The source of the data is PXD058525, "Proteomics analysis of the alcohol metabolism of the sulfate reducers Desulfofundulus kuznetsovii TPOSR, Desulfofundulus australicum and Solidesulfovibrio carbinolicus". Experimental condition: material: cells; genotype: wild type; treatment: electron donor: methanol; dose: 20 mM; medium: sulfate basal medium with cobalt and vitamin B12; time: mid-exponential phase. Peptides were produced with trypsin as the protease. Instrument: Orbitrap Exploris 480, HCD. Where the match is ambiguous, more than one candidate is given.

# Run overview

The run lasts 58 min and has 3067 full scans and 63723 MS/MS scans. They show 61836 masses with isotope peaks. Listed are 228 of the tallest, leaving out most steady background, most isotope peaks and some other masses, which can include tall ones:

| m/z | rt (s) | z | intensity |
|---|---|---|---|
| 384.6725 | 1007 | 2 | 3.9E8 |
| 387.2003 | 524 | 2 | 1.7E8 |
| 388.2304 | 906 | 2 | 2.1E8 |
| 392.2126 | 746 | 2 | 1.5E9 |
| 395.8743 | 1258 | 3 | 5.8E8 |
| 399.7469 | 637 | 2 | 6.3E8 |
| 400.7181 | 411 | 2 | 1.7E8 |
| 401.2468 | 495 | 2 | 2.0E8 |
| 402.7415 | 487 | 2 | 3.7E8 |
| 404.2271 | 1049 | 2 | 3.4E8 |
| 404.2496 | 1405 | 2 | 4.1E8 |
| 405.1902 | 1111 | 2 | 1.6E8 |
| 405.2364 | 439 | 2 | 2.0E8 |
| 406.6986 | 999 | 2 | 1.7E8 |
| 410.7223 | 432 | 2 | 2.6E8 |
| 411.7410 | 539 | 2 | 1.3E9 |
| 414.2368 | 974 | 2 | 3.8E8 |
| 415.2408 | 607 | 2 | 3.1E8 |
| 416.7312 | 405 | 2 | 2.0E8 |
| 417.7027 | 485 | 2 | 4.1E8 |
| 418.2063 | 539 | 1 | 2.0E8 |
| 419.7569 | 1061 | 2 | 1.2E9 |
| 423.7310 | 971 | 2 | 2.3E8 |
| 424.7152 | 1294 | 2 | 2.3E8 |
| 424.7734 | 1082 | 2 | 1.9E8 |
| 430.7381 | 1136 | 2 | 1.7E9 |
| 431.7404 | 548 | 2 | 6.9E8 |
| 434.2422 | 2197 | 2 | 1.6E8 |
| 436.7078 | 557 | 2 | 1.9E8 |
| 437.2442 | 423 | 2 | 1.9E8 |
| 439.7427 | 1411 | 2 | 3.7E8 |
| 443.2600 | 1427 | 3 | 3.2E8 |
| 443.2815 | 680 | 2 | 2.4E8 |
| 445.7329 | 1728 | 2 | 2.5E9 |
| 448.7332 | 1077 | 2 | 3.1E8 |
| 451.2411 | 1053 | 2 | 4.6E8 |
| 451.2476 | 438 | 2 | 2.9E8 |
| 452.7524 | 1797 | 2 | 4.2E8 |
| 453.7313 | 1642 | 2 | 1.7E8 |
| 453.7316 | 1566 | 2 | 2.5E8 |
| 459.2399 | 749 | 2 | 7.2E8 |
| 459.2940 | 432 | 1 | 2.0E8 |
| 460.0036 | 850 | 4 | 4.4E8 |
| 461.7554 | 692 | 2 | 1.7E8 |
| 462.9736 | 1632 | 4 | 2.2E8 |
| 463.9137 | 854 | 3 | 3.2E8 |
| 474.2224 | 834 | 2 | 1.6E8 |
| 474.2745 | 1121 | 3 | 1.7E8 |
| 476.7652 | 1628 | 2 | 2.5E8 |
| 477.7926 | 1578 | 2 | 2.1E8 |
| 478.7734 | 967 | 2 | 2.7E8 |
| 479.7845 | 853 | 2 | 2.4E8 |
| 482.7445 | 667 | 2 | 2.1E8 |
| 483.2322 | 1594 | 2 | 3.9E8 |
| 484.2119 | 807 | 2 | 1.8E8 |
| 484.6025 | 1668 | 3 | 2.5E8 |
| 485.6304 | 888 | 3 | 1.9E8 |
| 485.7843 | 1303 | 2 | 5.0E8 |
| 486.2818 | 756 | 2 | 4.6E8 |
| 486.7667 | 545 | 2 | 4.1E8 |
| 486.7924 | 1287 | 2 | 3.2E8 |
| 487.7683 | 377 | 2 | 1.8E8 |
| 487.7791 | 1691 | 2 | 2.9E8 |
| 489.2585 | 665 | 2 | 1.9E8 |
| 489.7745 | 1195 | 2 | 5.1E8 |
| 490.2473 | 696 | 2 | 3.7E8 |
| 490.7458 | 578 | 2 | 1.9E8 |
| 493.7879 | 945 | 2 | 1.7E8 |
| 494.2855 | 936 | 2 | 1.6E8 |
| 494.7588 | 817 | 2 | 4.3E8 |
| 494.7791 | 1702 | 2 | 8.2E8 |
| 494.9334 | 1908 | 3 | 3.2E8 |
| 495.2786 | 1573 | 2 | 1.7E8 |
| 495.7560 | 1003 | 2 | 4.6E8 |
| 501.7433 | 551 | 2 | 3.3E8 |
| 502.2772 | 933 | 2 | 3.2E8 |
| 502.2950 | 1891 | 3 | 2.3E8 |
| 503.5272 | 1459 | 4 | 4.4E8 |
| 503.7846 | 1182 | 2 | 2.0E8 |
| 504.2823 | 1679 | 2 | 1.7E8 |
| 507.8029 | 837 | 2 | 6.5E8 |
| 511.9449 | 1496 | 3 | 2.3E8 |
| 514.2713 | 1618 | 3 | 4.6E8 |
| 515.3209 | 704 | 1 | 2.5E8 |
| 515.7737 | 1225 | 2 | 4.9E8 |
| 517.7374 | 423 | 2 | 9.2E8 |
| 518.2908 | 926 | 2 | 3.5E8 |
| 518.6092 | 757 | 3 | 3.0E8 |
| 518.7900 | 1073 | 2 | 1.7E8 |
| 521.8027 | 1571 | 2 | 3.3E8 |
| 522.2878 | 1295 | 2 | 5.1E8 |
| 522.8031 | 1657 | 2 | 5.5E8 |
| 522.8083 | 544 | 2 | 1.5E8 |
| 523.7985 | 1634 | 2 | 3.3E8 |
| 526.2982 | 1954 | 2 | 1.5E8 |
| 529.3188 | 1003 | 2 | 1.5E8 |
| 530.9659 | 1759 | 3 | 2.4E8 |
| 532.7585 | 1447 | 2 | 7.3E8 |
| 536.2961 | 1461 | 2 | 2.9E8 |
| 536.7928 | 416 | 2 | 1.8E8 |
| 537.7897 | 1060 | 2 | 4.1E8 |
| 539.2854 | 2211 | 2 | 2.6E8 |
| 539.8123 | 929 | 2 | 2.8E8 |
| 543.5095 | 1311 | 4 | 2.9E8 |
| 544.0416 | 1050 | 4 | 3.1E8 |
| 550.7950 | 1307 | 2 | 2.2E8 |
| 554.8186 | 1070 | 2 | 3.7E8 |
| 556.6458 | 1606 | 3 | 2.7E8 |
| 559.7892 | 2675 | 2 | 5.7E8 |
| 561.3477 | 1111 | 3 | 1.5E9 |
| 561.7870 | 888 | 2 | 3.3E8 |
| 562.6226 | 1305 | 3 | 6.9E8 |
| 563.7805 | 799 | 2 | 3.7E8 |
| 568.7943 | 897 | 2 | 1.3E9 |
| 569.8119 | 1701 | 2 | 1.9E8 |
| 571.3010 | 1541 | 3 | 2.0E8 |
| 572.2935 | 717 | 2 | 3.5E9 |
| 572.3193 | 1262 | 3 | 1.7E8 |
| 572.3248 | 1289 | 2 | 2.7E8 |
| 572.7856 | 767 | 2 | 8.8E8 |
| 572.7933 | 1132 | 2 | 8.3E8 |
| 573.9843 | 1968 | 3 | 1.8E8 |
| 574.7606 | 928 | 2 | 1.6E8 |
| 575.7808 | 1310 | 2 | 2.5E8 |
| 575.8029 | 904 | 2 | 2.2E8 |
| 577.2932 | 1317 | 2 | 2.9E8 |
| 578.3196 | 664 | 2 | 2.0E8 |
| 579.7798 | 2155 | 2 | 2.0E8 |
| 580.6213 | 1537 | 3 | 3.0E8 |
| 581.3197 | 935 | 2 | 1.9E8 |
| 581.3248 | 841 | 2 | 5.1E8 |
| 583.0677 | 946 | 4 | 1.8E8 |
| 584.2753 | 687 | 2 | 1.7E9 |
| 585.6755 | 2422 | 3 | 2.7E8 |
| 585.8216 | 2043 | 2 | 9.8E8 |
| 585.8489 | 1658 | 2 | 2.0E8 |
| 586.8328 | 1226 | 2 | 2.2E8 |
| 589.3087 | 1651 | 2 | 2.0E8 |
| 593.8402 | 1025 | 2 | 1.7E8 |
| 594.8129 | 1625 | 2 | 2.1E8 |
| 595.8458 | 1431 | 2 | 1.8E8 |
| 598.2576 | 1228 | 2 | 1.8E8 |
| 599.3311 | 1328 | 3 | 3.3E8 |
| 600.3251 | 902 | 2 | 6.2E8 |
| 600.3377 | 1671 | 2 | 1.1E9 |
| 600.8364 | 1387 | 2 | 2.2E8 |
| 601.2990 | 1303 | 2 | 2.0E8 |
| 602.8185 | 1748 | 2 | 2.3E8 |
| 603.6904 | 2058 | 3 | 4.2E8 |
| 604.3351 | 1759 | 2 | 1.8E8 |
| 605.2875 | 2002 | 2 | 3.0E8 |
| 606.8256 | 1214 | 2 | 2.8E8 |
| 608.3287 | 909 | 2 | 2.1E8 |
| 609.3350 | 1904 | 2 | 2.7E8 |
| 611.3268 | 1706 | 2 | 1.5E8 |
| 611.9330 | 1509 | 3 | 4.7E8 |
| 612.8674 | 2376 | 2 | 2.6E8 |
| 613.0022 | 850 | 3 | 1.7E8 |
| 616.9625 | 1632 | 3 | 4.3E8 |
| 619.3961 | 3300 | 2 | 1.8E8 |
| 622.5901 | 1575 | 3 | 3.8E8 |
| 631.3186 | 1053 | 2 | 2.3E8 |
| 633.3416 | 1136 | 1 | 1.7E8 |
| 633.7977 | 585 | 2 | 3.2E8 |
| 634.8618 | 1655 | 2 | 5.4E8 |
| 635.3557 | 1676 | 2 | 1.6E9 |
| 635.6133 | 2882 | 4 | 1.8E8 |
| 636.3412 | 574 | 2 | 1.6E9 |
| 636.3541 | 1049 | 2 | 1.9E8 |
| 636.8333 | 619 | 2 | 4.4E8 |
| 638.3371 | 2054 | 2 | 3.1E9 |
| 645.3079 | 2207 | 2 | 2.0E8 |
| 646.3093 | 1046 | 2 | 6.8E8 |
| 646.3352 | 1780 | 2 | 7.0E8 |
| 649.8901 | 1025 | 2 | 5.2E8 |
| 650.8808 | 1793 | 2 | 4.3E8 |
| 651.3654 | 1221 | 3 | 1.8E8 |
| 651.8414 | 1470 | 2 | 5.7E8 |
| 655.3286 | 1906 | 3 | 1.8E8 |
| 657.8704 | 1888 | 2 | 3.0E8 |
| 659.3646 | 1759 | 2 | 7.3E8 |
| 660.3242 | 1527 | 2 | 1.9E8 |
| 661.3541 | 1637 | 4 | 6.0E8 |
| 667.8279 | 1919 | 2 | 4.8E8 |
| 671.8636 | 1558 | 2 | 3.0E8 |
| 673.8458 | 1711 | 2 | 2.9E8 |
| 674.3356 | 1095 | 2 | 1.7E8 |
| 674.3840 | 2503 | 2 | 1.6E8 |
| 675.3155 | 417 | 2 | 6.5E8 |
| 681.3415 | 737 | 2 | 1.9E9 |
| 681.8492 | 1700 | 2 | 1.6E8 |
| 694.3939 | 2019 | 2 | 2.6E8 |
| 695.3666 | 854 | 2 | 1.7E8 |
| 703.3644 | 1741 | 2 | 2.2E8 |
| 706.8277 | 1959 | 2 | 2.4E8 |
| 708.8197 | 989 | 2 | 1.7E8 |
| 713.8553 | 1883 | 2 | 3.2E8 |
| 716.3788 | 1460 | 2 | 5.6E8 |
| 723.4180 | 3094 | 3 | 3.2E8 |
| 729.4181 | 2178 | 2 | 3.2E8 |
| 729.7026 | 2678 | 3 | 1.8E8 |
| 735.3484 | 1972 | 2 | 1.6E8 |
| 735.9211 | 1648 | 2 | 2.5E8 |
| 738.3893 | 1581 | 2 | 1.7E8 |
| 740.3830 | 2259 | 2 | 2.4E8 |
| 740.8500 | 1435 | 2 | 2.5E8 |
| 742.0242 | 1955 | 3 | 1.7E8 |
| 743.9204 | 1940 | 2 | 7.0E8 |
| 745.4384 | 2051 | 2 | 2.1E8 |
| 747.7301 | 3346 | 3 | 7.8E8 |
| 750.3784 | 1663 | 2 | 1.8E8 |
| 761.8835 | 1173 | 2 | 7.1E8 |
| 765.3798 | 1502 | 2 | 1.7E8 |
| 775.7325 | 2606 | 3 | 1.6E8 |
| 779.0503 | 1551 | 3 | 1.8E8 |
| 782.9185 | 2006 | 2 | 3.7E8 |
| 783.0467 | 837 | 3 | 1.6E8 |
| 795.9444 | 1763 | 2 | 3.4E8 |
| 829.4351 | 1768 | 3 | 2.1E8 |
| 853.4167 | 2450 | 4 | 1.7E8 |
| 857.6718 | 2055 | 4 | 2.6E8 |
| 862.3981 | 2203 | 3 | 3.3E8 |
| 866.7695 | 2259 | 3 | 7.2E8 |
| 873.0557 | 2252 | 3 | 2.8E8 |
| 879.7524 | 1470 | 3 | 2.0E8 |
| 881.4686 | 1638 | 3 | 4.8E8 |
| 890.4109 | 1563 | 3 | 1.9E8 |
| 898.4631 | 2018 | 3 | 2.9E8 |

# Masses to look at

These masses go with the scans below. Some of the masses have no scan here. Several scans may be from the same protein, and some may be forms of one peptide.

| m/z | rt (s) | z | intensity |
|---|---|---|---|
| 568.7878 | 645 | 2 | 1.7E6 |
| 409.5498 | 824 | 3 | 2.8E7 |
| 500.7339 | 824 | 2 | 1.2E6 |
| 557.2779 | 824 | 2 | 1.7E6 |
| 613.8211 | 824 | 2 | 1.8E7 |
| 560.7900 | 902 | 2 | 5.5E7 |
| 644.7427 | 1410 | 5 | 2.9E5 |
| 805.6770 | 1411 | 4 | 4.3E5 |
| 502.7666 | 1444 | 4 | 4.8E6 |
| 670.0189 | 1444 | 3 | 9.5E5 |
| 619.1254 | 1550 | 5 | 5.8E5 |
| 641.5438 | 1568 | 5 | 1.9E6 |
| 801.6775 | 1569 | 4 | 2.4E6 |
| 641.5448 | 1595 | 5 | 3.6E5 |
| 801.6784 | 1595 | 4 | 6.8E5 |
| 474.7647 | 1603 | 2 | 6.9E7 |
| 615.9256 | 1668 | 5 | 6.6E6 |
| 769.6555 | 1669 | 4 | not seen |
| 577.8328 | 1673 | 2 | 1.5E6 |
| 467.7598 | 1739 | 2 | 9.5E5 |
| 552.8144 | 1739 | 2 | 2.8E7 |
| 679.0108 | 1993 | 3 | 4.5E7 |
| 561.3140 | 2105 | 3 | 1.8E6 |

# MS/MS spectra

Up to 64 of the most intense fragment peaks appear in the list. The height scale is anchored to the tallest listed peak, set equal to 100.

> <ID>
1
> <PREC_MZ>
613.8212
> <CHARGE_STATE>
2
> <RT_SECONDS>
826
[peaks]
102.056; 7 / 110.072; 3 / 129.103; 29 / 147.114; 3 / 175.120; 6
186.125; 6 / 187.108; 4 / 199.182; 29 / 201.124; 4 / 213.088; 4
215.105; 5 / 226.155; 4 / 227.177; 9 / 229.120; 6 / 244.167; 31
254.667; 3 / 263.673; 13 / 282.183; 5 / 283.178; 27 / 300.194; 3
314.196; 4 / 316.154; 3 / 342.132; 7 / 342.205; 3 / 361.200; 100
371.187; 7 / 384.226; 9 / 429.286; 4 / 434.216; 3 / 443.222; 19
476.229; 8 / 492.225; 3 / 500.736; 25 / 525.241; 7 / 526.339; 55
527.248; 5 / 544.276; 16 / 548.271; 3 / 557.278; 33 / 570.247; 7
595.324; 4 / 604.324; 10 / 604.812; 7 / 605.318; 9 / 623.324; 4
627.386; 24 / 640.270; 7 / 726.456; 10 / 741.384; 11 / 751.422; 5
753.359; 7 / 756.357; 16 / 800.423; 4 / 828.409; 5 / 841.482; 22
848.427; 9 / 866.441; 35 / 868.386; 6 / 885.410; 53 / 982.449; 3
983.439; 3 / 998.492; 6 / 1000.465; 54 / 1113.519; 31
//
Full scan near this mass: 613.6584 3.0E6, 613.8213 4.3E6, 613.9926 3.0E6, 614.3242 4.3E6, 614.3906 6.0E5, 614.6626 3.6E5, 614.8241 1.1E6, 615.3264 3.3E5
Annotation: 175.120 = y1 | 361.200 = y2 | 476.229 = y3 | 604.324 = y4 | 741.384 = y5 | 828.409 = y6 | 443.222 = y7^2 | 1000.465 = y8 | 500.736 = y8^2 | 557.278 = y9^2 | 227.177 = b2 | 342.205 = b3 | 623.324 = b6 | 751.422 = b7 | 866.441 = b8 | 434.216 = y7-H2O^2 | 982.449 = y8-H2O | 983.439 = y8-NH3 | 492.225 = y8-NH3^2 | 548.271 = y9-H2O^2 | 848.427 = b8-H2O | 199.182 = a2 | 595.324 = a6 | 604.812 = prec-H2O^2 | 201.124 = int LD-CO | 229.120 = int LD | 110.072 = imm. H | 605.318 = prec-H2O^2 M+1
Leading candidate: ILDGSHKDWR
Certainty: confident, 99%
Protein: Glyceraldehyde-3-phosphate dehydrogenase (gap, A0A4P6HKA0, Solidesulfovibrio carbinolicus)
Likely interfering peptide: KATNEPDEIDVTPGKPK, 3+, precursor 613.66. Ions: 147.114 = y1 | 244.167 = y2 | 429.286 = y4 | 526.339 = y5 | 544.276 = b5 | 627.386 = y6 | 726.456 = y7 | 756.357 = b7 | 841.482 = y8 | 1113.519 = b10

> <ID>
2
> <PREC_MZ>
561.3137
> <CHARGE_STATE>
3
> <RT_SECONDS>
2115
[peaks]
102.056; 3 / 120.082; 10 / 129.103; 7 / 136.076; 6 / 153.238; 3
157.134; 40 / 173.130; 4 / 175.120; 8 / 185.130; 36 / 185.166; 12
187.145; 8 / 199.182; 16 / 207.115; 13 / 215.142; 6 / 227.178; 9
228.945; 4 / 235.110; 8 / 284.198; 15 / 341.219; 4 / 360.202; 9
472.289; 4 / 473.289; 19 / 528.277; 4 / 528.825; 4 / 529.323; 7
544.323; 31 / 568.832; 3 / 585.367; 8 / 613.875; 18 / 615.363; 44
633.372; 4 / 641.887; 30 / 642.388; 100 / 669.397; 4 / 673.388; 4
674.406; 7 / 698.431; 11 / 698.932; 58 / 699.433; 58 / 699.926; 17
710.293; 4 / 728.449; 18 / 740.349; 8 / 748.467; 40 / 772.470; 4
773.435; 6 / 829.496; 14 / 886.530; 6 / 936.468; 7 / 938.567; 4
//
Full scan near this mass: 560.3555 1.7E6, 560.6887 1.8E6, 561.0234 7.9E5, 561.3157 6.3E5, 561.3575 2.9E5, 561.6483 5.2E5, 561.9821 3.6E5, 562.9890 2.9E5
Annotation: 175.120 = y1 | 360.202 = y3 | 473.289 = y4 | 544.323 = y5 | 615.363 = y6 | 728.449 = y7 | 829.496 = y8 | 227.178 = b2 | 528.277 = b5 | 740.349 = b7 | 568.832 = y11-H2O^2 | 936.468 = b9-H2O | 199.182 = a2
Leading candidate: LLADDPDITLAAINAR
Certainty: confident, 99%
Protein: Glyceraldehyde-3-phosphate dehydrogenase (gap, A0A4P6HKA0, Solidesulfovibrio carbinolicus)

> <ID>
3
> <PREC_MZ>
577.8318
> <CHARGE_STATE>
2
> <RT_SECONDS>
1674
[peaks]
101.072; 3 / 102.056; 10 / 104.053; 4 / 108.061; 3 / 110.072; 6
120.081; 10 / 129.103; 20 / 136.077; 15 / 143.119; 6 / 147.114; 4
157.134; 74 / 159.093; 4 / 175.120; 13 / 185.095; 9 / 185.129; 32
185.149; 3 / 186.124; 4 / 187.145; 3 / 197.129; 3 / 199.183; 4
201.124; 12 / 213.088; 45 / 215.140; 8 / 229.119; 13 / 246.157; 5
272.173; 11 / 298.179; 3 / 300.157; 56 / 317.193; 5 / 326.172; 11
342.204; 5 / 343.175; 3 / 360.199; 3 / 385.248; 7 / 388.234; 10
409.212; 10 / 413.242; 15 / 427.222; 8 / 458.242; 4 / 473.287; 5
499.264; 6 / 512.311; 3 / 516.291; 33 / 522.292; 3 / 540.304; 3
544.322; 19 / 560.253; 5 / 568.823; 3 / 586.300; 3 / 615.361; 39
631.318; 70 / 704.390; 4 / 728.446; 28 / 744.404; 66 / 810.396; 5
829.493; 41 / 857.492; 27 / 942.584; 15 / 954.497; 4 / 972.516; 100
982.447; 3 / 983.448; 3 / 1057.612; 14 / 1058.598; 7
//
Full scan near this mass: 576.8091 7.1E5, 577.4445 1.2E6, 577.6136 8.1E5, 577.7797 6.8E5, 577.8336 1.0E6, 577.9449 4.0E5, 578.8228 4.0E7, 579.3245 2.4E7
Compared with scan 2, the neutral mass is about 527.27 Da lighter. Shared peaks include that scan's y1, y3, y4, y5, y6, y7 and y8.
Annotation: 175.120 = y1 | 246.157 = y2 | 360.199 = y3 | 473.287 = y4 | 544.322 = y5 | 615.361 = y6 | 728.446 = y7 | 829.493 = y8 | 942.584 = y9 | 1057.612 = y10 | 213.088 = b2 | 326.172 = b3 | 427.222 = b4 | 540.304 = b5 | 343.175 = y3-NH3 | 409.212 = b4-H2O | 522.292 = b5-H2O | 185.095 = a2 | 298.179 = a3 | 512.311 = a5 | 568.823 = prec-H2O^2
Leading candidate: PDITLAAINAR
Certainty: confident, 99%
Protein: Glyceraldehyde-3-phosphate dehydrogenase (gap, A0A4P6HKA0, Solidesulfovibrio carbinolicus)

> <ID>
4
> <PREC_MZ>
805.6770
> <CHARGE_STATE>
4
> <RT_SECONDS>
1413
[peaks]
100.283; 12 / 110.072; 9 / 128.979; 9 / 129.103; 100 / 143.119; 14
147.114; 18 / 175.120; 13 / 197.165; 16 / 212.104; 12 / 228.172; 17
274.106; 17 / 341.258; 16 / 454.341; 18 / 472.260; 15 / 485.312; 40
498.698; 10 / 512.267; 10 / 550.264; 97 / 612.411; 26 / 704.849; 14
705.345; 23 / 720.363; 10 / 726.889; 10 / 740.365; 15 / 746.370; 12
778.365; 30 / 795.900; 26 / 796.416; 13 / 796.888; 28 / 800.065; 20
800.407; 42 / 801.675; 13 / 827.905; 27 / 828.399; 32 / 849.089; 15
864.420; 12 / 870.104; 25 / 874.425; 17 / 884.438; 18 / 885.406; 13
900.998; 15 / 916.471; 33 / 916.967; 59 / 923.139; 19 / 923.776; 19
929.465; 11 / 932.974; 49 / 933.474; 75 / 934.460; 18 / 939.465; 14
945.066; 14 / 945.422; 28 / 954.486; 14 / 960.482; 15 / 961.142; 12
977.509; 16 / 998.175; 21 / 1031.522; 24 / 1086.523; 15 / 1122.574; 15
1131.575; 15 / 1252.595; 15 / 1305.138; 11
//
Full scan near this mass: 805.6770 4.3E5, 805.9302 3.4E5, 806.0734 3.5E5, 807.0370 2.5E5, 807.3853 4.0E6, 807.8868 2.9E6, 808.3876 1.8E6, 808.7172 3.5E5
Annotation: 147.114 = y1 | 512.267 = y8^2 | 1252.595 = y10 | 704.849 = y12^2 | 778.365 = y13^2 | 827.905 = y14^2 | 884.438 = y15^2 | 870.104 = y23^3 | 960.482 = y26^3 | 998.175 = y27^3 | 228.172 = b2 | 341.258 = b3 | 454.341 = b4 | 612.411 = b6 | 129.103 = y1-H2O | 746.370 = y13-CH4SO^2 | 795.900 = y14-CH4SO^2 | 110.072 = imm. H | 705.345 = y12^2 M+1 | 828.399 = y14^2 M+1
Leading candidate: KVIISAPGKNEDVTIVM[+15.9949]GVNDDELRPEHK
Certainty: probable, 90%
Protein: Glyceraldehyde-3-phosphate dehydrogenase (gap, A0A4P6HKA0, Solidesulfovibrio carbinolicus)

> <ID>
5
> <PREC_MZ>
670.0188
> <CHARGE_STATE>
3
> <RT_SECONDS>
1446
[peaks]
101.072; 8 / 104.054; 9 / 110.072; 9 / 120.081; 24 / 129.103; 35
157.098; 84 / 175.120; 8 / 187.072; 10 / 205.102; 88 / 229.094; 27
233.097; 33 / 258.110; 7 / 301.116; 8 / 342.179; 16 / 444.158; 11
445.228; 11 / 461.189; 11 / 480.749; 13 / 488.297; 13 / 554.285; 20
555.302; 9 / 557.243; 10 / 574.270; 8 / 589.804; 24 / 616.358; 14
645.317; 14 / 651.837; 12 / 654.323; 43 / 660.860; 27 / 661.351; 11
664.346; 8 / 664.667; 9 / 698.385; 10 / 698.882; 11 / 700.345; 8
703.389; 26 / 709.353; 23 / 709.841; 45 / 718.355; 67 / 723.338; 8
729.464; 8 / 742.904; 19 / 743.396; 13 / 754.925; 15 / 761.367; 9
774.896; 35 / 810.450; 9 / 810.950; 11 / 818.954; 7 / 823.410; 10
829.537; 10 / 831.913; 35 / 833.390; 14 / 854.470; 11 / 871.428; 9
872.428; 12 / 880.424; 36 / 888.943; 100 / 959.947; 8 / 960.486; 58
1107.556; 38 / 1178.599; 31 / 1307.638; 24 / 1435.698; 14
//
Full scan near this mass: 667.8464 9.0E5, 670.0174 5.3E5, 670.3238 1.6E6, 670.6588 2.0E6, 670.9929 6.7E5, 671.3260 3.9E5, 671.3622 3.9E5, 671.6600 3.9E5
Annotation: 175.120 = y1 | 555.302 = y5 | 833.390 = y7 | 698.385 = y12^2 | 754.925 = y13^2 | 818.954 = y14^2 | 854.470 = y15^2 | 187.072 = b2 | 301.116 = b3 | 810.450 = y14-NH3^2 | 960.486 = y17-NH3^2 | 660.860 = b12-H2O^2 | 661.351 = b12-NH3^2 | 664.346 = prec-NH3^3 | 101.072 = imm. Q | 110.072 = imm. H | 698.882 = y12^2 M+1 | 810.950 = y14-NH3^2 M+1
Leading candidate: ADNAQLAHLLKYDSVHGR
Certainty: confident, 98%
Protein: Glyceraldehyde-3-phosphate dehydrogenase (gap, A0A4P6HKA0, Solidesulfovibrio carbinolicus)
Likely interfering peptide: TMNNLQEAFAGESQANRK, 3+, precursor 670.32. Ions: 233.097 = b2 | 488.297 = y4 | 574.270 = b5 | 616.358 = y5 | 703.389 = y6 | 1107.556 = y10 | 1178.599 = y11 | 1307.638 = y12 | 1435.698 = y13

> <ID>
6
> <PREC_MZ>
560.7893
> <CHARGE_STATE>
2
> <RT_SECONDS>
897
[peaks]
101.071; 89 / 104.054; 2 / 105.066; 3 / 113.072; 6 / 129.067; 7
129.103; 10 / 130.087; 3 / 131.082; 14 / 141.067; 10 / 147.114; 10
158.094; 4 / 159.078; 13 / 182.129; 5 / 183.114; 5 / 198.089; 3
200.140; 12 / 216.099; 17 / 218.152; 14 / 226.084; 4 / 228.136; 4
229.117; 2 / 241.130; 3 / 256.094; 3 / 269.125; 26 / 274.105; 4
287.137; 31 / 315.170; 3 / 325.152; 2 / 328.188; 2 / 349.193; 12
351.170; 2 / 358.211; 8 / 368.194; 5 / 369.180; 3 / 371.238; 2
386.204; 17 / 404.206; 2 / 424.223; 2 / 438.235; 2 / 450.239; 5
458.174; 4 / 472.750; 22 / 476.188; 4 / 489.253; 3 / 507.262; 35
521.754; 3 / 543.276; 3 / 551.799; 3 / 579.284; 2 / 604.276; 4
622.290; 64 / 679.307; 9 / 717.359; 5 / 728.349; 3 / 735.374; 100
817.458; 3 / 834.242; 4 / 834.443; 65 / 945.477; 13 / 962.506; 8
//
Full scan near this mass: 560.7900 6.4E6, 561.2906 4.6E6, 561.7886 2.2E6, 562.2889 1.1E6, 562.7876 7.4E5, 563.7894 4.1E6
Annotation: 147.114 = y1 | 218.152 = y2 | 349.193 = y3 | 450.239 = y4 | 507.262 = y5 | 622.290 = y6 | 735.374 = y7 | 368.194 = y7^2 | 834.443 = y8 | 962.506 = y9 | 159.078 = b2 | 287.137 = b3 | 386.204 = b4 | 129.103 = y1-H2O | 130.087 = y1-NH3 | 200.140 = y2-H2O | 489.253 = y5-H2O | 604.276 = y6-H2O | 717.359 = y7-H2O | 945.477 = y9-NH3 | 472.750 = y9-H2O^2 | 141.067 = b2-H2O | 269.125 = b3-H2O | 369.180 = b4-NH3 | 131.082 = a2 | 358.211 = a4 | 198.089 = int SQ-H2O | 216.099 = int SQ | 228.136 = int QV | 256.094 = int DGT-H2O | 274.105 = int DGT | 315.170 = int SQV | 328.188 = int VID | 101.071 = imm. Q | 104.054 = imm. M
Leading candidate: ASQVIDGTMAK
Certainty: confident, 99%
Protein: Glyceraldehyde-3-phosphate dehydrogenase (gap, A0A4P6HKA0, Solidesulfovibrio carbinolicus)

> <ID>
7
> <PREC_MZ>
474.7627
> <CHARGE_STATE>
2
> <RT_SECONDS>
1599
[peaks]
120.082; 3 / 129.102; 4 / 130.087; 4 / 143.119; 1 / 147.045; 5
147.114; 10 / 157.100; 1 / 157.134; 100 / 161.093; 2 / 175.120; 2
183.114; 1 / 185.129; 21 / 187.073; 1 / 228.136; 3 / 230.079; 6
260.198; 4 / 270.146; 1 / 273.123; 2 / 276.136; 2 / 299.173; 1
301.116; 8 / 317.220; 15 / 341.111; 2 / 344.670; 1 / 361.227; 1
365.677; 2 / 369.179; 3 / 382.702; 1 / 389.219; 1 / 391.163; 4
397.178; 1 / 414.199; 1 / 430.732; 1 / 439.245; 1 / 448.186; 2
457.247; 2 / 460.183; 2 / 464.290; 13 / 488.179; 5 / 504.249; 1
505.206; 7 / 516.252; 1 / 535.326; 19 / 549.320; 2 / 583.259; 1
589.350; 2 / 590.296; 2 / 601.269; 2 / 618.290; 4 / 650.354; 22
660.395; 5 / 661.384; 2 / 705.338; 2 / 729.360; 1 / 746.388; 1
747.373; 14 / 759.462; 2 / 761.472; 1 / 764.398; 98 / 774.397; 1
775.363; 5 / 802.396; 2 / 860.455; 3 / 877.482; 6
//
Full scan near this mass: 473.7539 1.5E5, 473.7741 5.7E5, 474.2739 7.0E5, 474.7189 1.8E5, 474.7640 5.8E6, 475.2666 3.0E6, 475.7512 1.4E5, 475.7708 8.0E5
Annotation: 147.114 = y1 | 260.198 = y2 | 317.220 = y3 | 464.290 = y4 | 535.326 = y5 | 650.354 = y6 | 764.398 = y7 | 382.702 = y7^2 | 877.482 = y8 | 439.245 = y8^2 | 185.129 = b2 | 299.173 = b3 | 414.199 = b4 | 129.102 = y1-H2O | 130.087 = y1-NH3 | 746.388 = y7-H2O | 747.373 = y7-NH3 | 860.455 = y8-NH3 | 430.732 = y8-NH3^2 | 397.178 = b4-NH3 | 157.134 = a2 | 187.073 = int DA | 228.136 = int LN | 230.079 = int ND | 276.136 = int AFG | 301.116 = int NDA | 389.219 = int AFGI | 391.163 = int DAFG | 448.186 = int NDAF | 120.082 = imm. F
Leading candidate: ALNDAFGIK
Certainty: confident, 99%
Protein: Glyceraldehyde-3-phosphate dehydrogenase (gap, A0A4P6HKA0, Solidesulfovibrio carbinolicus)

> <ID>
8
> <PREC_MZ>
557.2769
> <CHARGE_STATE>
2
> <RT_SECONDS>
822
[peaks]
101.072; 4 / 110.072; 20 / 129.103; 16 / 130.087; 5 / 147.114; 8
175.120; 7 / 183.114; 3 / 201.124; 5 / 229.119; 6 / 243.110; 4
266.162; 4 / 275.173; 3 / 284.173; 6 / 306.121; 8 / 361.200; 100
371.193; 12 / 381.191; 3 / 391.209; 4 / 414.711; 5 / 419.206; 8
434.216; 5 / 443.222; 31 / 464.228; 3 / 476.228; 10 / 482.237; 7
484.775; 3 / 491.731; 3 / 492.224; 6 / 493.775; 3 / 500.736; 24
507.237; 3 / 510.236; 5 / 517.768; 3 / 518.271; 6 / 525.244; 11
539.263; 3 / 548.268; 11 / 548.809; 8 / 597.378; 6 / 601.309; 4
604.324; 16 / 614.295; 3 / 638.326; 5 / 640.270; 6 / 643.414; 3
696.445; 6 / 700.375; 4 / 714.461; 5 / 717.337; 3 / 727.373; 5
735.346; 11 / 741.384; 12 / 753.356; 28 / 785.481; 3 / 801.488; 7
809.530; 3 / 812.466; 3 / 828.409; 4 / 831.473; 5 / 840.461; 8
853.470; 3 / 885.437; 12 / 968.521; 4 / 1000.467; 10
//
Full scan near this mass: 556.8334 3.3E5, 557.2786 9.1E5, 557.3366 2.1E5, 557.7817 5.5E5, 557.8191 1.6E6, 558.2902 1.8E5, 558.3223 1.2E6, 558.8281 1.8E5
Against scan 1, this peptide measures about 113.09 Da lighter. The two peak together, so the shorter may have broken off the longer in the ion source. Recurring here: that scan's y2, y3, y4, y5, y6, y7^2, y8 and y8^2. Shifted by that mass: scan 1's b3 to 229.119 (b2 here), b6 to 510.236 (b5 here), b7 to 638.326 (b6 here), b8 to 753.356 (b7 here).
Annotation: 175.120 = y1 | 361.200 = y2 | 476.228 = y3 | 604.324 = y4 | 741.384 = y5 | 371.193 = y5^2 | 828.409 = y6 | 414.711 = y6^2 | 885.437 = y7 | 443.222 = y7^2 | 1000.467 = y8 | 500.736 = y8^2 | 229.119 = b2 | 510.236 = b5 | 638.326 = b6 | 753.356 = b7 | 434.216 = y7-H2O^2 | 491.731 = y8-H2O^2 | 492.224 = b5-H2O | 735.346 = b7-H2O | 201.124 = a2 | 482.237 = a5 | 548.268 = prec-H2O^2 | 266.162 = int HK | 381.191 = int HKD | 110.072 = imm. H
Leading candidate: LDGSHKDWR
Certainty: confident, 99%
Protein: Glyceraldehyde-3-phosphate dehydrogenase (gap, A0A4P6HKA0, Solidesulfovibrio carbinolicus)

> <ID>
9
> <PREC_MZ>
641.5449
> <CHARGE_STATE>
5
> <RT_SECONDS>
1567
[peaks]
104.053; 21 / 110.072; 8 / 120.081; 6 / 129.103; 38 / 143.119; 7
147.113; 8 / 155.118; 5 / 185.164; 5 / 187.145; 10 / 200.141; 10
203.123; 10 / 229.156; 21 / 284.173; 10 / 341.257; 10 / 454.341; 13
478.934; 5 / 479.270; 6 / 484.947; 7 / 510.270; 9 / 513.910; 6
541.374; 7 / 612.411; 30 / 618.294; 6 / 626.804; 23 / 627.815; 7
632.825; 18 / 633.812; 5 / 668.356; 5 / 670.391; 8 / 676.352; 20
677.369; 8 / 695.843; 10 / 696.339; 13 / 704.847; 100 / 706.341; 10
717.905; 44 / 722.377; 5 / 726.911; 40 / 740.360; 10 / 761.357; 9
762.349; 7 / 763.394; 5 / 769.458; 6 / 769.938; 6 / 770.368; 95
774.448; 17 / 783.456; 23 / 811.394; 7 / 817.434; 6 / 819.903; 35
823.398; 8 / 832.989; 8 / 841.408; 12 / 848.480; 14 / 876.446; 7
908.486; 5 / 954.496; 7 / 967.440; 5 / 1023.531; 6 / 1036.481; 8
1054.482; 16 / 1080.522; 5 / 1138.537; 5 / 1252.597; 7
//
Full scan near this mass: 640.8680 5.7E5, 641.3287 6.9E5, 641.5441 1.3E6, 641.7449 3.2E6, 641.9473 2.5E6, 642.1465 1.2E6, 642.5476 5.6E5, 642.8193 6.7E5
Compared with scan 4, the neutral mass is about 15.99 Da lighter. The peaks in common include that scan's b3, b4, b6, y1, y10 and y12^2. Shifted by that mass, divided by the ion's charge: scan 4's y13^2 to 770.368, y14^2 to 819.903, y15^2 to 876.446.
Annotation: 147.113 = y1 | 284.173 = y2 | 510.270 = y4 | 1023.531 = y8 | 1252.597 = y10 | 626.804 = y10^2 | 704.847 = y12^2 | 770.368 = y13^2 | 513.910 = y13^3 | 819.903 = y14^2 | 876.446 = y15^2 | 341.257 = b3 | 454.341 = b4 | 541.374 = b5 | 612.411 = b6 | 726.911 = b14^2 | 484.947 = b14^3 | 783.456 = b15^2 | 832.989 = b16^2 | 129.103 = y1-H2O | 618.294 = y10-NH3^2 | 695.843 = y12-H2O^2 | 696.339 = y12-NH3^2 | 761.357 = y13-H2O^2 | 811.394 = y14-NH3^2 | 717.905 = b14-H2O^2 | 774.448 = b15-H2O^2 | 104.053 = imm. M | 110.072 = imm. H
Leading candidate: KVIISAPGKNEDVTIVMGVNDDELRPEHK
Certainty: confident, 99%
Protein: Glyceraldehyde-3-phosphate dehydrogenase (gap, A0A4P6HKA0, Solidesulfovibrio carbinolicus)

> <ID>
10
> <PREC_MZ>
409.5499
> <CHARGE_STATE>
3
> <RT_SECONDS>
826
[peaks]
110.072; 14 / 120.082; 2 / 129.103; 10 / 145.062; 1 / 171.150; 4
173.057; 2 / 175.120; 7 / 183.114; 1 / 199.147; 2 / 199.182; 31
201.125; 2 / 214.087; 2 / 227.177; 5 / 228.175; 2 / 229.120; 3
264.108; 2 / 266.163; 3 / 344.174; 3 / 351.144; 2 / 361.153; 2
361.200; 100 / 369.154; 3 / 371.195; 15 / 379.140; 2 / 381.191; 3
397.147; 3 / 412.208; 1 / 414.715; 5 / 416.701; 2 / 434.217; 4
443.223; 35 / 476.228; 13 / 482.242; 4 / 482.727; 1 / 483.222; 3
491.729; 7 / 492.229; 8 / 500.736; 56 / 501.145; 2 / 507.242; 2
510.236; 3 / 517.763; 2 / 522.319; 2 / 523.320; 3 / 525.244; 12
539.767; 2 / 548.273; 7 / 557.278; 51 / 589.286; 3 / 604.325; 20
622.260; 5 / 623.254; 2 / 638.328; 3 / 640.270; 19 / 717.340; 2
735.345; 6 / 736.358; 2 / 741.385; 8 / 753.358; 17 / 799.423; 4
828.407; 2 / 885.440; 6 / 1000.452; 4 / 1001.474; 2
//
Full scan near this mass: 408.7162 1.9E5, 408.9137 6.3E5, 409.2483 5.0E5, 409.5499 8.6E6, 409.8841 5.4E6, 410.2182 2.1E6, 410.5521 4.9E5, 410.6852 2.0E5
Same neutral mass as scan 1, at another charge and at about the same time. The peaks in common include that scan's y1, y2, y3, y4, y5, y7^2, y8^2 and y9^2.
Annotation: 175.120 = y1 | 361.200 = y2 | 476.228 = y3 | 604.325 = y4 | 741.385 = y5 | 371.195 = y5^2 | 414.715 = y6^2 | 885.440 = y7 | 443.223 = y7^2 | 500.736 = y8^2 | 557.278 = y9^2 | 227.177 = b2 | 344.174 = y2-NH3 | 434.217 = y7-H2O^2 | 491.729 = y8-H2O^2 | 548.273 = y9-H2O^2 | 517.763 = b9-H2O^2 | 199.182 = a2 | 145.062 = int GS | 173.057 = int DG | 201.125 = int LD-CO | 229.120 = int LD | 266.163 = int HK | 381.191 = int HKD | 397.147 = int DGSH | 110.072 = imm. H | 492.229 = y8-H2O^2 M+1
Leading candidate: ILDGSHKDWR
Certainty: confident, 99%
Protein: Glyceraldehyde-3-phosphate dehydrogenase (gap, A0A4P6HKA0, Solidesulfovibrio carbinolicus)

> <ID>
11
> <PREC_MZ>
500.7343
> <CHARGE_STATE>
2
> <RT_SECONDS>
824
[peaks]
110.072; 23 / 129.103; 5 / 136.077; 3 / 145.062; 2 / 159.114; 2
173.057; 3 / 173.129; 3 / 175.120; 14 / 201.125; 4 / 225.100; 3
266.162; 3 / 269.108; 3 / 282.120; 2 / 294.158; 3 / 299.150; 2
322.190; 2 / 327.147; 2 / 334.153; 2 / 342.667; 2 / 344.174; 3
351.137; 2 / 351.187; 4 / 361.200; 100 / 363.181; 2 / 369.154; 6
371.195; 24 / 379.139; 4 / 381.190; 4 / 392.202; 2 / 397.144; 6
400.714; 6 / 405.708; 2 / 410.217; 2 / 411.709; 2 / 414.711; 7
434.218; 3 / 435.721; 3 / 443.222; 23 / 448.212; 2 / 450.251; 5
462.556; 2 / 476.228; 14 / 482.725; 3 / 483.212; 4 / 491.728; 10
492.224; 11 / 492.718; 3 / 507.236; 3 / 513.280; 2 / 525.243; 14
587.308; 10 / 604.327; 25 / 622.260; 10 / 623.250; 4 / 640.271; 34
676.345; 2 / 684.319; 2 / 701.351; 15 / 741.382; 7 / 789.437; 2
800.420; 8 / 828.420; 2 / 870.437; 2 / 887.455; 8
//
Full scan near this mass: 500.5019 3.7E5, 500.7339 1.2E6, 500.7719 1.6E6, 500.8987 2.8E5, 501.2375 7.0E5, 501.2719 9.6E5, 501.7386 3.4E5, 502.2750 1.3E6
Against scan 8, the neutral mass is about 113.09 Da lighter. The two peak together, so the shorter may have broken off the longer in the ion source. The peaks in common include that scan's y2, y3, y4, y5, y5^2, y6, y6^2 and y7^2. Moved by the same mass: scan 8's b5 to 397.144 (b4 here), b6 to 525.243 (b5 here), b7 to 640.271 (b6 here).
Annotation: 175.120 = y1 | 361.200 = y2 | 476.228 = y3 | 604.327 = y4 | 741.382 = y5 | 371.195 = y5^2 | 828.420 = y6 | 414.711 = y6^2 | 443.222 = y7^2 | 173.057 = b2 | 397.144 = b4 | 525.243 = b5 | 640.271 = b6 | 344.174 = y2-NH3 | 405.708 = y6-H2O^2 | 434.218 = y7-H2O^2 | 379.139 = b4-H2O | 507.236 = b5-H2O | 622.260 = b6-H2O | 623.250 = b6-NH3 | 145.062 = a2 | 369.154 = a4 | 491.728 = prec-H2O^2 | 492.224 = prec-NH3^2 | 225.100 = int SH | 266.162 = int HK | 282.120 = int GSH | 381.190 = int HKD | 410.217 = int GSHK | 110.072 = imm. H
Leading candidate: DGSHKDWR
Certainty: confident, 99%
Protein: Glyceraldehyde-3-phosphate dehydrogenase (gap, A0A4P6HKA0, Solidesulfovibrio carbinolicus)

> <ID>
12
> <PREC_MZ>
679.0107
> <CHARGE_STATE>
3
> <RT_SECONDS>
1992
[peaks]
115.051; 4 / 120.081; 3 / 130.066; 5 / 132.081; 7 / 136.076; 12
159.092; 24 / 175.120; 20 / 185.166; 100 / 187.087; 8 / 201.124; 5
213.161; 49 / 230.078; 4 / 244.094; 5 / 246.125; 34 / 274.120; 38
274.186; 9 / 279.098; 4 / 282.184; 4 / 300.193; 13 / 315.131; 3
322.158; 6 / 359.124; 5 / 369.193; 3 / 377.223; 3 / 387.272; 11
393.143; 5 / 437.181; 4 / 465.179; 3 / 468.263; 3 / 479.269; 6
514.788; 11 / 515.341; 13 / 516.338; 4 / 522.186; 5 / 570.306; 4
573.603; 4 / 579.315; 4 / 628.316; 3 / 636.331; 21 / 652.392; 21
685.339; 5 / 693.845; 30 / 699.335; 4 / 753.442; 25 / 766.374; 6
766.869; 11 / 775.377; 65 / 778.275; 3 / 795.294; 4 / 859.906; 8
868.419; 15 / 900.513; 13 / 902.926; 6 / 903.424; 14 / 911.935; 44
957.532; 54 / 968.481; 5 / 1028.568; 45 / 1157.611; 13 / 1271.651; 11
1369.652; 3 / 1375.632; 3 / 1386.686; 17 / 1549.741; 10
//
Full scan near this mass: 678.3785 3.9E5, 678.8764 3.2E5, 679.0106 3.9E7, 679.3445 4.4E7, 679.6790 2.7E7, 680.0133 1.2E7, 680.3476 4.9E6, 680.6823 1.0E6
Annotation: 175.120 = y1 | 274.186 = y2 | 387.272 = y3 | 652.392 = y5 | 753.442 = y6 | 377.223 = y6^2 | 900.513 = y7 | 957.532 = y8 | 479.269 = y8^2 | 1028.568 = y9 | 514.788 = y9^2 | 1157.611 = y10 | 579.315 = y10^2 | 1271.651 = y11 | 636.331 = y11^2 | 1386.686 = y12 | 693.845 = y12^2 | 1549.741 = y13 | 775.377 = y13^2 | 868.419 = y14^2 | 911.935 = y15^2 | 968.481 = y16^2 | 213.161 = b2 | 300.193 = b3 | 570.306 = y10-H2O^2 | 1369.652 = y12-NH3 | 685.339 = y12-NH3^2 | 766.374 = y13-H2O^2 | 766.869 = y13-NH3^2 | 859.906 = y14-NH3^2 | 902.926 = y15-H2O^2 | 903.424 = y15-NH3^2 | 282.184 = b3-H2O | 468.263 = b4-H2O | 185.166 = a2 | 201.124 = int LS | 230.078 = int DN | 244.094 = int NE | 246.125 = int SW-CO | 274.120 = int SW | 279.098 = int YD | 315.131 = int NEA | 359.124 = int DNE | 393.143 = int YDN | 437.181 = int SWY | 465.179 = int WYD | 522.186 = int YDNE | 120.081 = imm. F | 136.076 = imm. Y | 159.092 = imm. W
Leading candidate: VLSWYDNEAGFTHQLVR
Certainty: confident, 99%
Protein: Glyceraldehyde-3-phosphate dehydrogenase (gap, A0A4P6HKA0, Solidesulfovibrio carbinolicus)

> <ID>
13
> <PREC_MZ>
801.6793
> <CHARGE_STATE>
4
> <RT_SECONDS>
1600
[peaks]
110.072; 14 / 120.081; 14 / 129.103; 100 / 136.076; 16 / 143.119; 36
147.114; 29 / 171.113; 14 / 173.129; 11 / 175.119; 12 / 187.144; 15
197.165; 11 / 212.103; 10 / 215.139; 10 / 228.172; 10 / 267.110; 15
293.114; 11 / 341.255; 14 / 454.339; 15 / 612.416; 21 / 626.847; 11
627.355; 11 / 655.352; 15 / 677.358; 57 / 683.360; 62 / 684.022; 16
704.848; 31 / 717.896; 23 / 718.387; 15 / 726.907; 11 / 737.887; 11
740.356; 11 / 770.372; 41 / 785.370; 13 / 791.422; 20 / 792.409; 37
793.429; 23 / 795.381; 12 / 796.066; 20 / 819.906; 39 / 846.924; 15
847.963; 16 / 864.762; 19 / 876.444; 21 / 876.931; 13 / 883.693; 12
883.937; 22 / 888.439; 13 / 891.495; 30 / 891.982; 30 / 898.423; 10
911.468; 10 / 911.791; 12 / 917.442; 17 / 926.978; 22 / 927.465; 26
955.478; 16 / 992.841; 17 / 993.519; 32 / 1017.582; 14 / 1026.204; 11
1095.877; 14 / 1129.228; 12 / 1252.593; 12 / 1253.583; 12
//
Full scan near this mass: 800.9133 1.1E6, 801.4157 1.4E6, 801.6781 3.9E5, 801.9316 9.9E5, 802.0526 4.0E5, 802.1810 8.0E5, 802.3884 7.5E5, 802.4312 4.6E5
Same neutral mass as scan 9, at another charge. The peaks in common include scan 9's b6, b14^2, y1, y10, y12^2, y13^2, y14^2 and y15^2.
Annotation: 147.114 = y1 | 1252.593 = y10 | 704.848 = y12^2 | 770.372 = y13^2 | 819.906 = y14^2 | 876.444 = y15^2 | 926.978 = y16^2 | 864.762 = y23^3 | 888.439 = y24^3 | 917.442 = y25^3 | 992.841 = y27^3 | 228.172 = b2 | 341.255 = b3 | 454.339 = b4 | 612.416 = b6 | 626.847 = b12^2 | 726.907 = b14^2 | 129.103 = y1-H2O | 717.896 = b14-H2O^2 | 718.387 = b14-NH3^2 | 110.072 = imm. H | 627.355 = b12^2 M+1
Leading candidate: KVIISAPGKNEDVTIVMGVNDDELRPEHK
Certainty: probable, 90%
Protein: Glyceraldehyde-3-phosphate dehydrogenase (gap, A0A4P6HKA0, Solidesulfovibrio carbinolicus)

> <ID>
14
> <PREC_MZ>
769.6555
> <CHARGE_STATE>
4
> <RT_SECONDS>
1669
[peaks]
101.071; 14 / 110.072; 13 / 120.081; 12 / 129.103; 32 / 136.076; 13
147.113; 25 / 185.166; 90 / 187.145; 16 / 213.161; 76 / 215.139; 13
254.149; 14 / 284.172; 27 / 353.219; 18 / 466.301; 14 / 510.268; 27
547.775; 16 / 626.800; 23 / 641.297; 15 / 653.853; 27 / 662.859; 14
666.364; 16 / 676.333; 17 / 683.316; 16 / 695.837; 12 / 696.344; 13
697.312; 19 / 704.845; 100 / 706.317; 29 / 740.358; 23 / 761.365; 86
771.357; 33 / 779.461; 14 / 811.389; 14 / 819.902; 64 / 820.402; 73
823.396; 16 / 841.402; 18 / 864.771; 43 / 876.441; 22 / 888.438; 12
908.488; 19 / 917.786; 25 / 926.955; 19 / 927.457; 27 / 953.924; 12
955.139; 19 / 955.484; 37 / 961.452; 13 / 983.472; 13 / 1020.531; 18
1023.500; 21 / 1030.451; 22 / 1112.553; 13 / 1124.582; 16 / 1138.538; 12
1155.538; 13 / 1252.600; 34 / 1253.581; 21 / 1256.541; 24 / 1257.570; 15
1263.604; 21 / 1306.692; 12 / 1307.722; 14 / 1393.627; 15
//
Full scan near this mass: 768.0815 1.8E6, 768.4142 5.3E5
Compared with scan 13, this peptide measures about 128.10 Da lighter. Shared peaks include that scan's y1, y10, y12^2, y14^2, y15^2, y23^3 and y24^3. Moved by the same mass, divided by the ion's charge: that scan's b3 to 213.161 (b2 here), b14^2 to 662.859 (b13^2 here).
Annotation: 147.113 = y1 | 284.172 = y2 | 510.268 = y4 | 666.364 = y5 | 779.461 = y6 | 908.488 = y7 | 1138.538 = y9 | 1252.600 = y10 | 626.800 = y10^2 | 676.333 = y11^2 | 704.845 = y12^2 | 819.902 = y14^2 | 876.441 = y15^2 | 926.955 = y16^2 | 1155.538 = y20^2 | 864.771 = y23^3 | 888.438 = y24^3 | 955.139 = y26^3 | 213.161 = b2 | 1124.582 = b11 | 662.859 = b13^2 | 129.103 = y1-H2O | 695.837 = y12-H2O^2 | 696.344 = y12-NH3^2 | 761.365 = y13-H2O^2 | 811.389 = y14-NH3^2 | 466.301 = b5-H2O | 1306.692 = b13-H2O | 653.853 = b13-H2O^2 | 185.166 = a2 | 187.145 = int TI-CO | 215.139 = int TI | 110.072 = imm. H | 820.402 = y14^2 M+1 | 927.457 = y16^2 M+1
Leading candidate: VIISAPGKNEDVTIVMGVNDDELRPEHK
Certainty: confident, 99%
Protein: Glyceraldehyde-3-phosphate dehydrogenase (gap, A0A4P6HKA0, Solidesulfovibrio carbinolicus)

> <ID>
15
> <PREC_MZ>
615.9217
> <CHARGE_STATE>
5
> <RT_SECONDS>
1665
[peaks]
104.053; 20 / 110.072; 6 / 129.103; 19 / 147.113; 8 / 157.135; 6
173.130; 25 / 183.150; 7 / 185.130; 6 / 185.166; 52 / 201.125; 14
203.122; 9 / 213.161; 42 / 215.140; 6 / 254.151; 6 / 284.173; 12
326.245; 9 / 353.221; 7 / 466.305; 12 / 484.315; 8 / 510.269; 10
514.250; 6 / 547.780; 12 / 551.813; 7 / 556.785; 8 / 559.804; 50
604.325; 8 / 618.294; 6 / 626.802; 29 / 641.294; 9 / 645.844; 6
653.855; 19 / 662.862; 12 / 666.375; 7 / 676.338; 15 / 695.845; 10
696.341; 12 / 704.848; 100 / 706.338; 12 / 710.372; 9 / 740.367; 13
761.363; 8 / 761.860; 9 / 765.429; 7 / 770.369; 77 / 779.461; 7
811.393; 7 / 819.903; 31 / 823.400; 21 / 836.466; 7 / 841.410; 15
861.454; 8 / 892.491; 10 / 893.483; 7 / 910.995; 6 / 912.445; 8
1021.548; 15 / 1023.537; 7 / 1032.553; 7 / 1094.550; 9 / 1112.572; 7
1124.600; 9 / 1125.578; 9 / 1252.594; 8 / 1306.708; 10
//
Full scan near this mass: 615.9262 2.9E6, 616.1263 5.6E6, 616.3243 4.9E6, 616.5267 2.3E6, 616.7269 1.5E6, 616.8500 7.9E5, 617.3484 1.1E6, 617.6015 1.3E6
Same neutral mass as scan 14, at another charge and at about the same time. Recurring here: that scan's y4, y5, y6, y10, y10^2, y11^2, y12^2 and y14^2.
Annotation: 147.113 = y1 | 284.173 = y2 | 510.269 = y4 | 666.375 = y5 | 779.461 = y6 | 1252.594 = y10 | 626.802 = y10^2 | 676.338 = y11^2 | 704.848 = y12^2 | 770.369 = y13^2 | 819.903 = y14^2 | 213.161 = b2 | 326.245 = b3 | 484.315 = b5 | 1124.600 = b11 | 662.862 = b13^2 | 129.103 = y1-H2O | 618.294 = y10-NH3^2 | 695.845 = y12-H2O^2 | 696.341 = y12-NH3^2 | 761.363 = y13-H2O^2 | 761.860 = y13-NH3^2 | 811.393 = y14-NH3^2 | 466.305 = b5-H2O | 1306.708 = b13-H2O | 653.855 = b13-H2O^2 | 185.166 = a2 | 173.130 = int IS-CO | 201.125 = int IS | 215.140 = int TI | 641.294 = int PGKNED | 104.053 = imm. M | 110.072 = imm. H
Leading candidate: VIISAPGKNEDVTIVMGVNDDELRPEHK
Certainty: confident, 99%
Protein: Glyceraldehyde-3-phosphate dehydrogenase (gap, A0A4P6HKA0, Solidesulfovibrio carbinolicus)

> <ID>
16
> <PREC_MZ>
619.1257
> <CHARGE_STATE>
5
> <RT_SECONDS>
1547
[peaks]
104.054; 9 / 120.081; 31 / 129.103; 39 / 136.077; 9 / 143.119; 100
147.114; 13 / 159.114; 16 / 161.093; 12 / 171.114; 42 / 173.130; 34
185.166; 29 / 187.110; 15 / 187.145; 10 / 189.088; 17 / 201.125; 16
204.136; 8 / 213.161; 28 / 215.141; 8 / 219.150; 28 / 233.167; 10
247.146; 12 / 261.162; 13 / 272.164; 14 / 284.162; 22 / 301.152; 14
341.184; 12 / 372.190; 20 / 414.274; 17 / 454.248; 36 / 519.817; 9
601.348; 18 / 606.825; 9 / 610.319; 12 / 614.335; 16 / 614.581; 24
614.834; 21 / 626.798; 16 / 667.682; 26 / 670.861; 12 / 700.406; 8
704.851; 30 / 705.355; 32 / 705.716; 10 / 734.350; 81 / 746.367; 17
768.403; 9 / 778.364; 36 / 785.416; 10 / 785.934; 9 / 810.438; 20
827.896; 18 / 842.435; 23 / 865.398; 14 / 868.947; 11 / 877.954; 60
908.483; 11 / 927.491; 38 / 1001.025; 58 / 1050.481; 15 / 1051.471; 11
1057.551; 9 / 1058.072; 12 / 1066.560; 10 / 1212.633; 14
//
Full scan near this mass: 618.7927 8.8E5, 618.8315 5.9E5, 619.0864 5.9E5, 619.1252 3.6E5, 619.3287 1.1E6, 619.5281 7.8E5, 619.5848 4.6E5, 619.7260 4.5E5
Relative to scan 14, the neutral mass is about 16.00 Da heavier. The peaks in common include that scan's b2, y1, y7, y10^2 and y12^2. Shifted by that mass, divided by the ion's charge: scan 14's y14^2 to 827.896.
Annotation: 147.114 = y1 | 908.483 = y7 | 626.798 = y10^2 | 704.851 = y12^2 | 778.364 = y13^2 | 827.896 = y14^2 | 213.161 = b2 | 129.103 = y1-H2O | 746.367 = y13-CH4SO^2 | 185.166 = a2 | 104.054 = imm. M | 705.355 = y12^2 M+1
Leading candidate: VIISAPGKNEDVTIVM[+15.9949]GVNDDELRPEHK
Certainty: probable, 90%
Protein: Glyceraldehyde-3-phosphate dehydrogenase (gap, A0A4P6HKA0, Solidesulfovibrio carbinolicus)

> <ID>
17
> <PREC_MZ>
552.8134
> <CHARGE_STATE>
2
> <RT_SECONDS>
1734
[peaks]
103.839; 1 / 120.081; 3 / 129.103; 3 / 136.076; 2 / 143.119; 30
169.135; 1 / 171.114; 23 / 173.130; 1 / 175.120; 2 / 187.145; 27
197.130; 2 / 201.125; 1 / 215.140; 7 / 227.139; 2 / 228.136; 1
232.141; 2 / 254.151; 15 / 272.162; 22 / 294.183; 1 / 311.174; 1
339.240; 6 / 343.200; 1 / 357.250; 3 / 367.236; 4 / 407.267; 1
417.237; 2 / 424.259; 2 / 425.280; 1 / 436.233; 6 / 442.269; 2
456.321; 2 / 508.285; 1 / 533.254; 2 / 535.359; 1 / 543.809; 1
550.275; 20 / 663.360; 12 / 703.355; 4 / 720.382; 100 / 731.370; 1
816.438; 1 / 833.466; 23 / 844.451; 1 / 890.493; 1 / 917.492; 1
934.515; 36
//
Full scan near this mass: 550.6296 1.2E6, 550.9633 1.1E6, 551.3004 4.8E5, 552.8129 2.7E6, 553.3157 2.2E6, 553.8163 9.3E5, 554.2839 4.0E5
Annotation: 175.120 = y1 | 232.141 = y2 | 436.233 = y4 | 550.275 = y5 | 663.360 = y6 | 720.382 = y7 | 833.466 = y8 | 417.237 = y8^2 | 934.515 = y9 | 171.114 = b2 | 272.162 = b3 | 442.269 = b5 | 533.254 = y5-NH3 | 703.355 = y7-NH3 | 816.438 = y8-NH3 | 917.492 = y9-NH3 | 508.285 = y10-H2O^2 | 254.151 = b3-H2O | 367.236 = b4-H2O | 424.259 = b5-H2O | 143.119 = a2 | 543.809 = prec-H2O^2 | 173.130 = int VT-CO | 187.145 = int TI-CO | 197.130 = int TI-H2O | 201.125 = int VT | 215.140 = int TI | 228.136 = int IN | 120.081 = imm. F
Leading candidate: AVTIGINGFGR
Certainty: confident, 99%
Protein: Glyceraldehyde-3-phosphate dehydrogenase (gap, A0A4P6HKA0, Solidesulfovibrio carbinolicus)

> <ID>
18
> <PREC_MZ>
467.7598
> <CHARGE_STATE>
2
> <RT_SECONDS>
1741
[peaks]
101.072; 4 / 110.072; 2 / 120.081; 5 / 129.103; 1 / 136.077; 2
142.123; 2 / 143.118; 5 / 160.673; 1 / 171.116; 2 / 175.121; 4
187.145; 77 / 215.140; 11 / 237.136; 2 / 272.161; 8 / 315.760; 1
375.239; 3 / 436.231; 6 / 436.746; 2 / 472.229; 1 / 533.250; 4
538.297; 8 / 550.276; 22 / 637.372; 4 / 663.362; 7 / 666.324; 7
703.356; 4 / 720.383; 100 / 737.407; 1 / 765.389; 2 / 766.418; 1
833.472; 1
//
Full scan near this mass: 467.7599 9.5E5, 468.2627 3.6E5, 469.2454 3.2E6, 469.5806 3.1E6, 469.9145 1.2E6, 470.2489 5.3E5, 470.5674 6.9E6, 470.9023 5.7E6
Against scan 17, this peptide measures about 170.11 Da lighter. The two peak together, so the shorter may have broken off the longer in the ion source. Recurring here: scan 17's y1, y4, y5, y6, y7 and y8. Moved by the same mass: scan 17's b5 to 272.161 (b3 here).
Annotation: 175.121 = y1 | 436.231 = y4 | 550.276 = y5 | 663.362 = y6 | 720.383 = y7 | 833.472 = y8 | 215.140 = b2 | 272.161 = b3 | 533.250 = y5-NH3 | 703.356 = y7-NH3 | 538.297 = b6-H2O | 187.145 = a2 | 143.118 = int IG-CO | 171.116 = int IG | 120.081 = imm. F
Leading candidate: TIGINGFGR
Certainty: confident, 99%
Protein: Glyceraldehyde-3-phosphate dehydrogenase (gap, A0A4P6HKA0, Solidesulfovibrio carbinolicus)

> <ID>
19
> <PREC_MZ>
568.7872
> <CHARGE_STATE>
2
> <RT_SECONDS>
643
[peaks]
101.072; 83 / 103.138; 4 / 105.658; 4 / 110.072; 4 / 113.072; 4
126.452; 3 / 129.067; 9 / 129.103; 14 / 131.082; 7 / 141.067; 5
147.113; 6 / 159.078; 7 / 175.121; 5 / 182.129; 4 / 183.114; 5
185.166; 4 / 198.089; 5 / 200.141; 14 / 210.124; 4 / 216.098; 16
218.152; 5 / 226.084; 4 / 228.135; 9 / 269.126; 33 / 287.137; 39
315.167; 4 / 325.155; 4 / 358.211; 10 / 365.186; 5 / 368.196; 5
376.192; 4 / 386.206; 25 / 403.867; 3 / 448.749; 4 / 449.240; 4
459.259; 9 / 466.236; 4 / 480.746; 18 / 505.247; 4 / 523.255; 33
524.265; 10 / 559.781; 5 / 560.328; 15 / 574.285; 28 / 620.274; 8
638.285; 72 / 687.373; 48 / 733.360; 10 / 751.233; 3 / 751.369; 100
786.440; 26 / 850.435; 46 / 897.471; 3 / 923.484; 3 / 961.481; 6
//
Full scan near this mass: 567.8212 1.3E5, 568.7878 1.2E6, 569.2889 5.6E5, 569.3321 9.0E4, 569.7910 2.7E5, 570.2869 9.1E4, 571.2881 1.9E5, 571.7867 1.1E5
Compared with scan 6, the neutral mass is about 16.00 Da heavier. Recurring here: scan 6's b2, b3, b4, y1 and y2. Shifted by that mass: scan 6's y3 to 365.186, y4 to 466.236, y5 to 523.255, y6 to 638.285, y7 to 751.369.
Annotation: 147.113 = y1 | 218.152 = y2 | 365.186 = y3 | 466.236 = y4 | 523.255 = y5 | 638.285 = y6 | 751.369 = y7 | 376.192 = y7^2 | 850.435 = y8 | 159.078 = b2 | 287.137 = b3 | 386.206 = b4 | 129.103 = y1-H2O | 200.141 = y2-H2O | 459.259 = y5-CH4SO | 505.247 = y5-H2O | 574.285 = y6-CH4SO | 620.274 = y6-H2O | 687.373 = y7-CH4SO | 733.360 = y7-H2O | 786.440 = y8-CH4SO | 961.481 = y9-NH3 | 480.746 = y9-H2O^2 | 524.265 = y10-H2O^2 | 141.067 = b2-H2O | 269.126 = b3-H2O | 368.196 = b4-H2O | 131.082 = a2 | 358.211 = a4 | 559.781 = prec-H2O^2 | 198.089 = int SQ-H2O | 216.098 = int SQ | 228.135 = int QV | 315.167 = int SQV | 101.072 = imm. Q
Leading candidate: ASQVIDGTM[+15.9949]AK
Certainty: confident, 99%
Protein: Glyceraldehyde-3-phosphate dehydrogenase (gap, A0A4P6HKA0, Solidesulfovibrio carbinolicus)

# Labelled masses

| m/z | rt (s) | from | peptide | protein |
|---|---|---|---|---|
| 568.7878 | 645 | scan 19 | ASQVIDGTM[+15.9949]AK | gap |
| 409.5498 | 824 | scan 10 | ILDGSHKDWR | gap |
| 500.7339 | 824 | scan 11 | DGSHKDWR | gap |
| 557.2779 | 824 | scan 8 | LDGSHKDWR | gap |
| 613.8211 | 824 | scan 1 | ILDGSHKDWR | gap |
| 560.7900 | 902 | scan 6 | ASQVIDGTMAK | gap |
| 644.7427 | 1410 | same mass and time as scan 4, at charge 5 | KVIISAPGKNEDVTIVM[+15.9949]GVNDDELRPEHK | gap |
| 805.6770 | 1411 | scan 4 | KVIISAPGKNEDVTIVM[+15.9949]GVNDDELRPEHK | gap |
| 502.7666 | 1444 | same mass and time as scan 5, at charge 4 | ADNAQLAHLLKYDSVHGR | gap |
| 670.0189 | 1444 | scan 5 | ADNAQLAHLLKYDSVHGR | gap |
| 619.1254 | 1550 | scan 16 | VIISAPGKNEDVTIVM[+15.9949]GVNDDELRPEHK | gap |
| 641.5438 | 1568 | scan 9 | KVIISAPGKNEDVTIVMGVNDDELRPEHK | gap |
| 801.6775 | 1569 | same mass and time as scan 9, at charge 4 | KVIISAPGKNEDVTIVMGVNDDELRPEHK | gap |
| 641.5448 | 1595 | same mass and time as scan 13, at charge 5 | KVIISAPGKNEDVTIVMGVNDDELRPEHK | gap |
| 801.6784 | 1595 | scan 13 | KVIISAPGKNEDVTIVMGVNDDELRPEHK | gap |
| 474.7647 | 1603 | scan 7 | ALNDAFGIK | gap |
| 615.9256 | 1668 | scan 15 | VIISAPGKNEDVTIVMGVNDDELRPEHK | gap |
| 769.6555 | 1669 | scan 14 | VIISAPGKNEDVTIVMGVNDDELRPEHK | gap |
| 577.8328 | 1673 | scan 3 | PDITLAAINAR | gap |
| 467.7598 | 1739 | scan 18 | TIGINGFGR | gap |
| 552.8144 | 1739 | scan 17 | AVTIGINGFGR | gap |
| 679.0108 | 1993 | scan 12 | VLSWYDNEAGFTHQLVR | gap |
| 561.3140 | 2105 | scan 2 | LLADDPDITLAAINAR | gap |

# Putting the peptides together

- Scans 1, 2, 3, 4, 5, 6, 7, 8, 9, 10, 11, 12, 13, 14, 15, 16, 17, 18 and 19: 13 peptides of Glyceraldehyde-3-phosphate dehydrogenase (gap, A0A4P6HKA0, Solidesulfovibrio carbinolicus). These scans cover residues 2-12, 20-53, 115-143, 161-169, 185-194 and 292-319 of its 327 residues.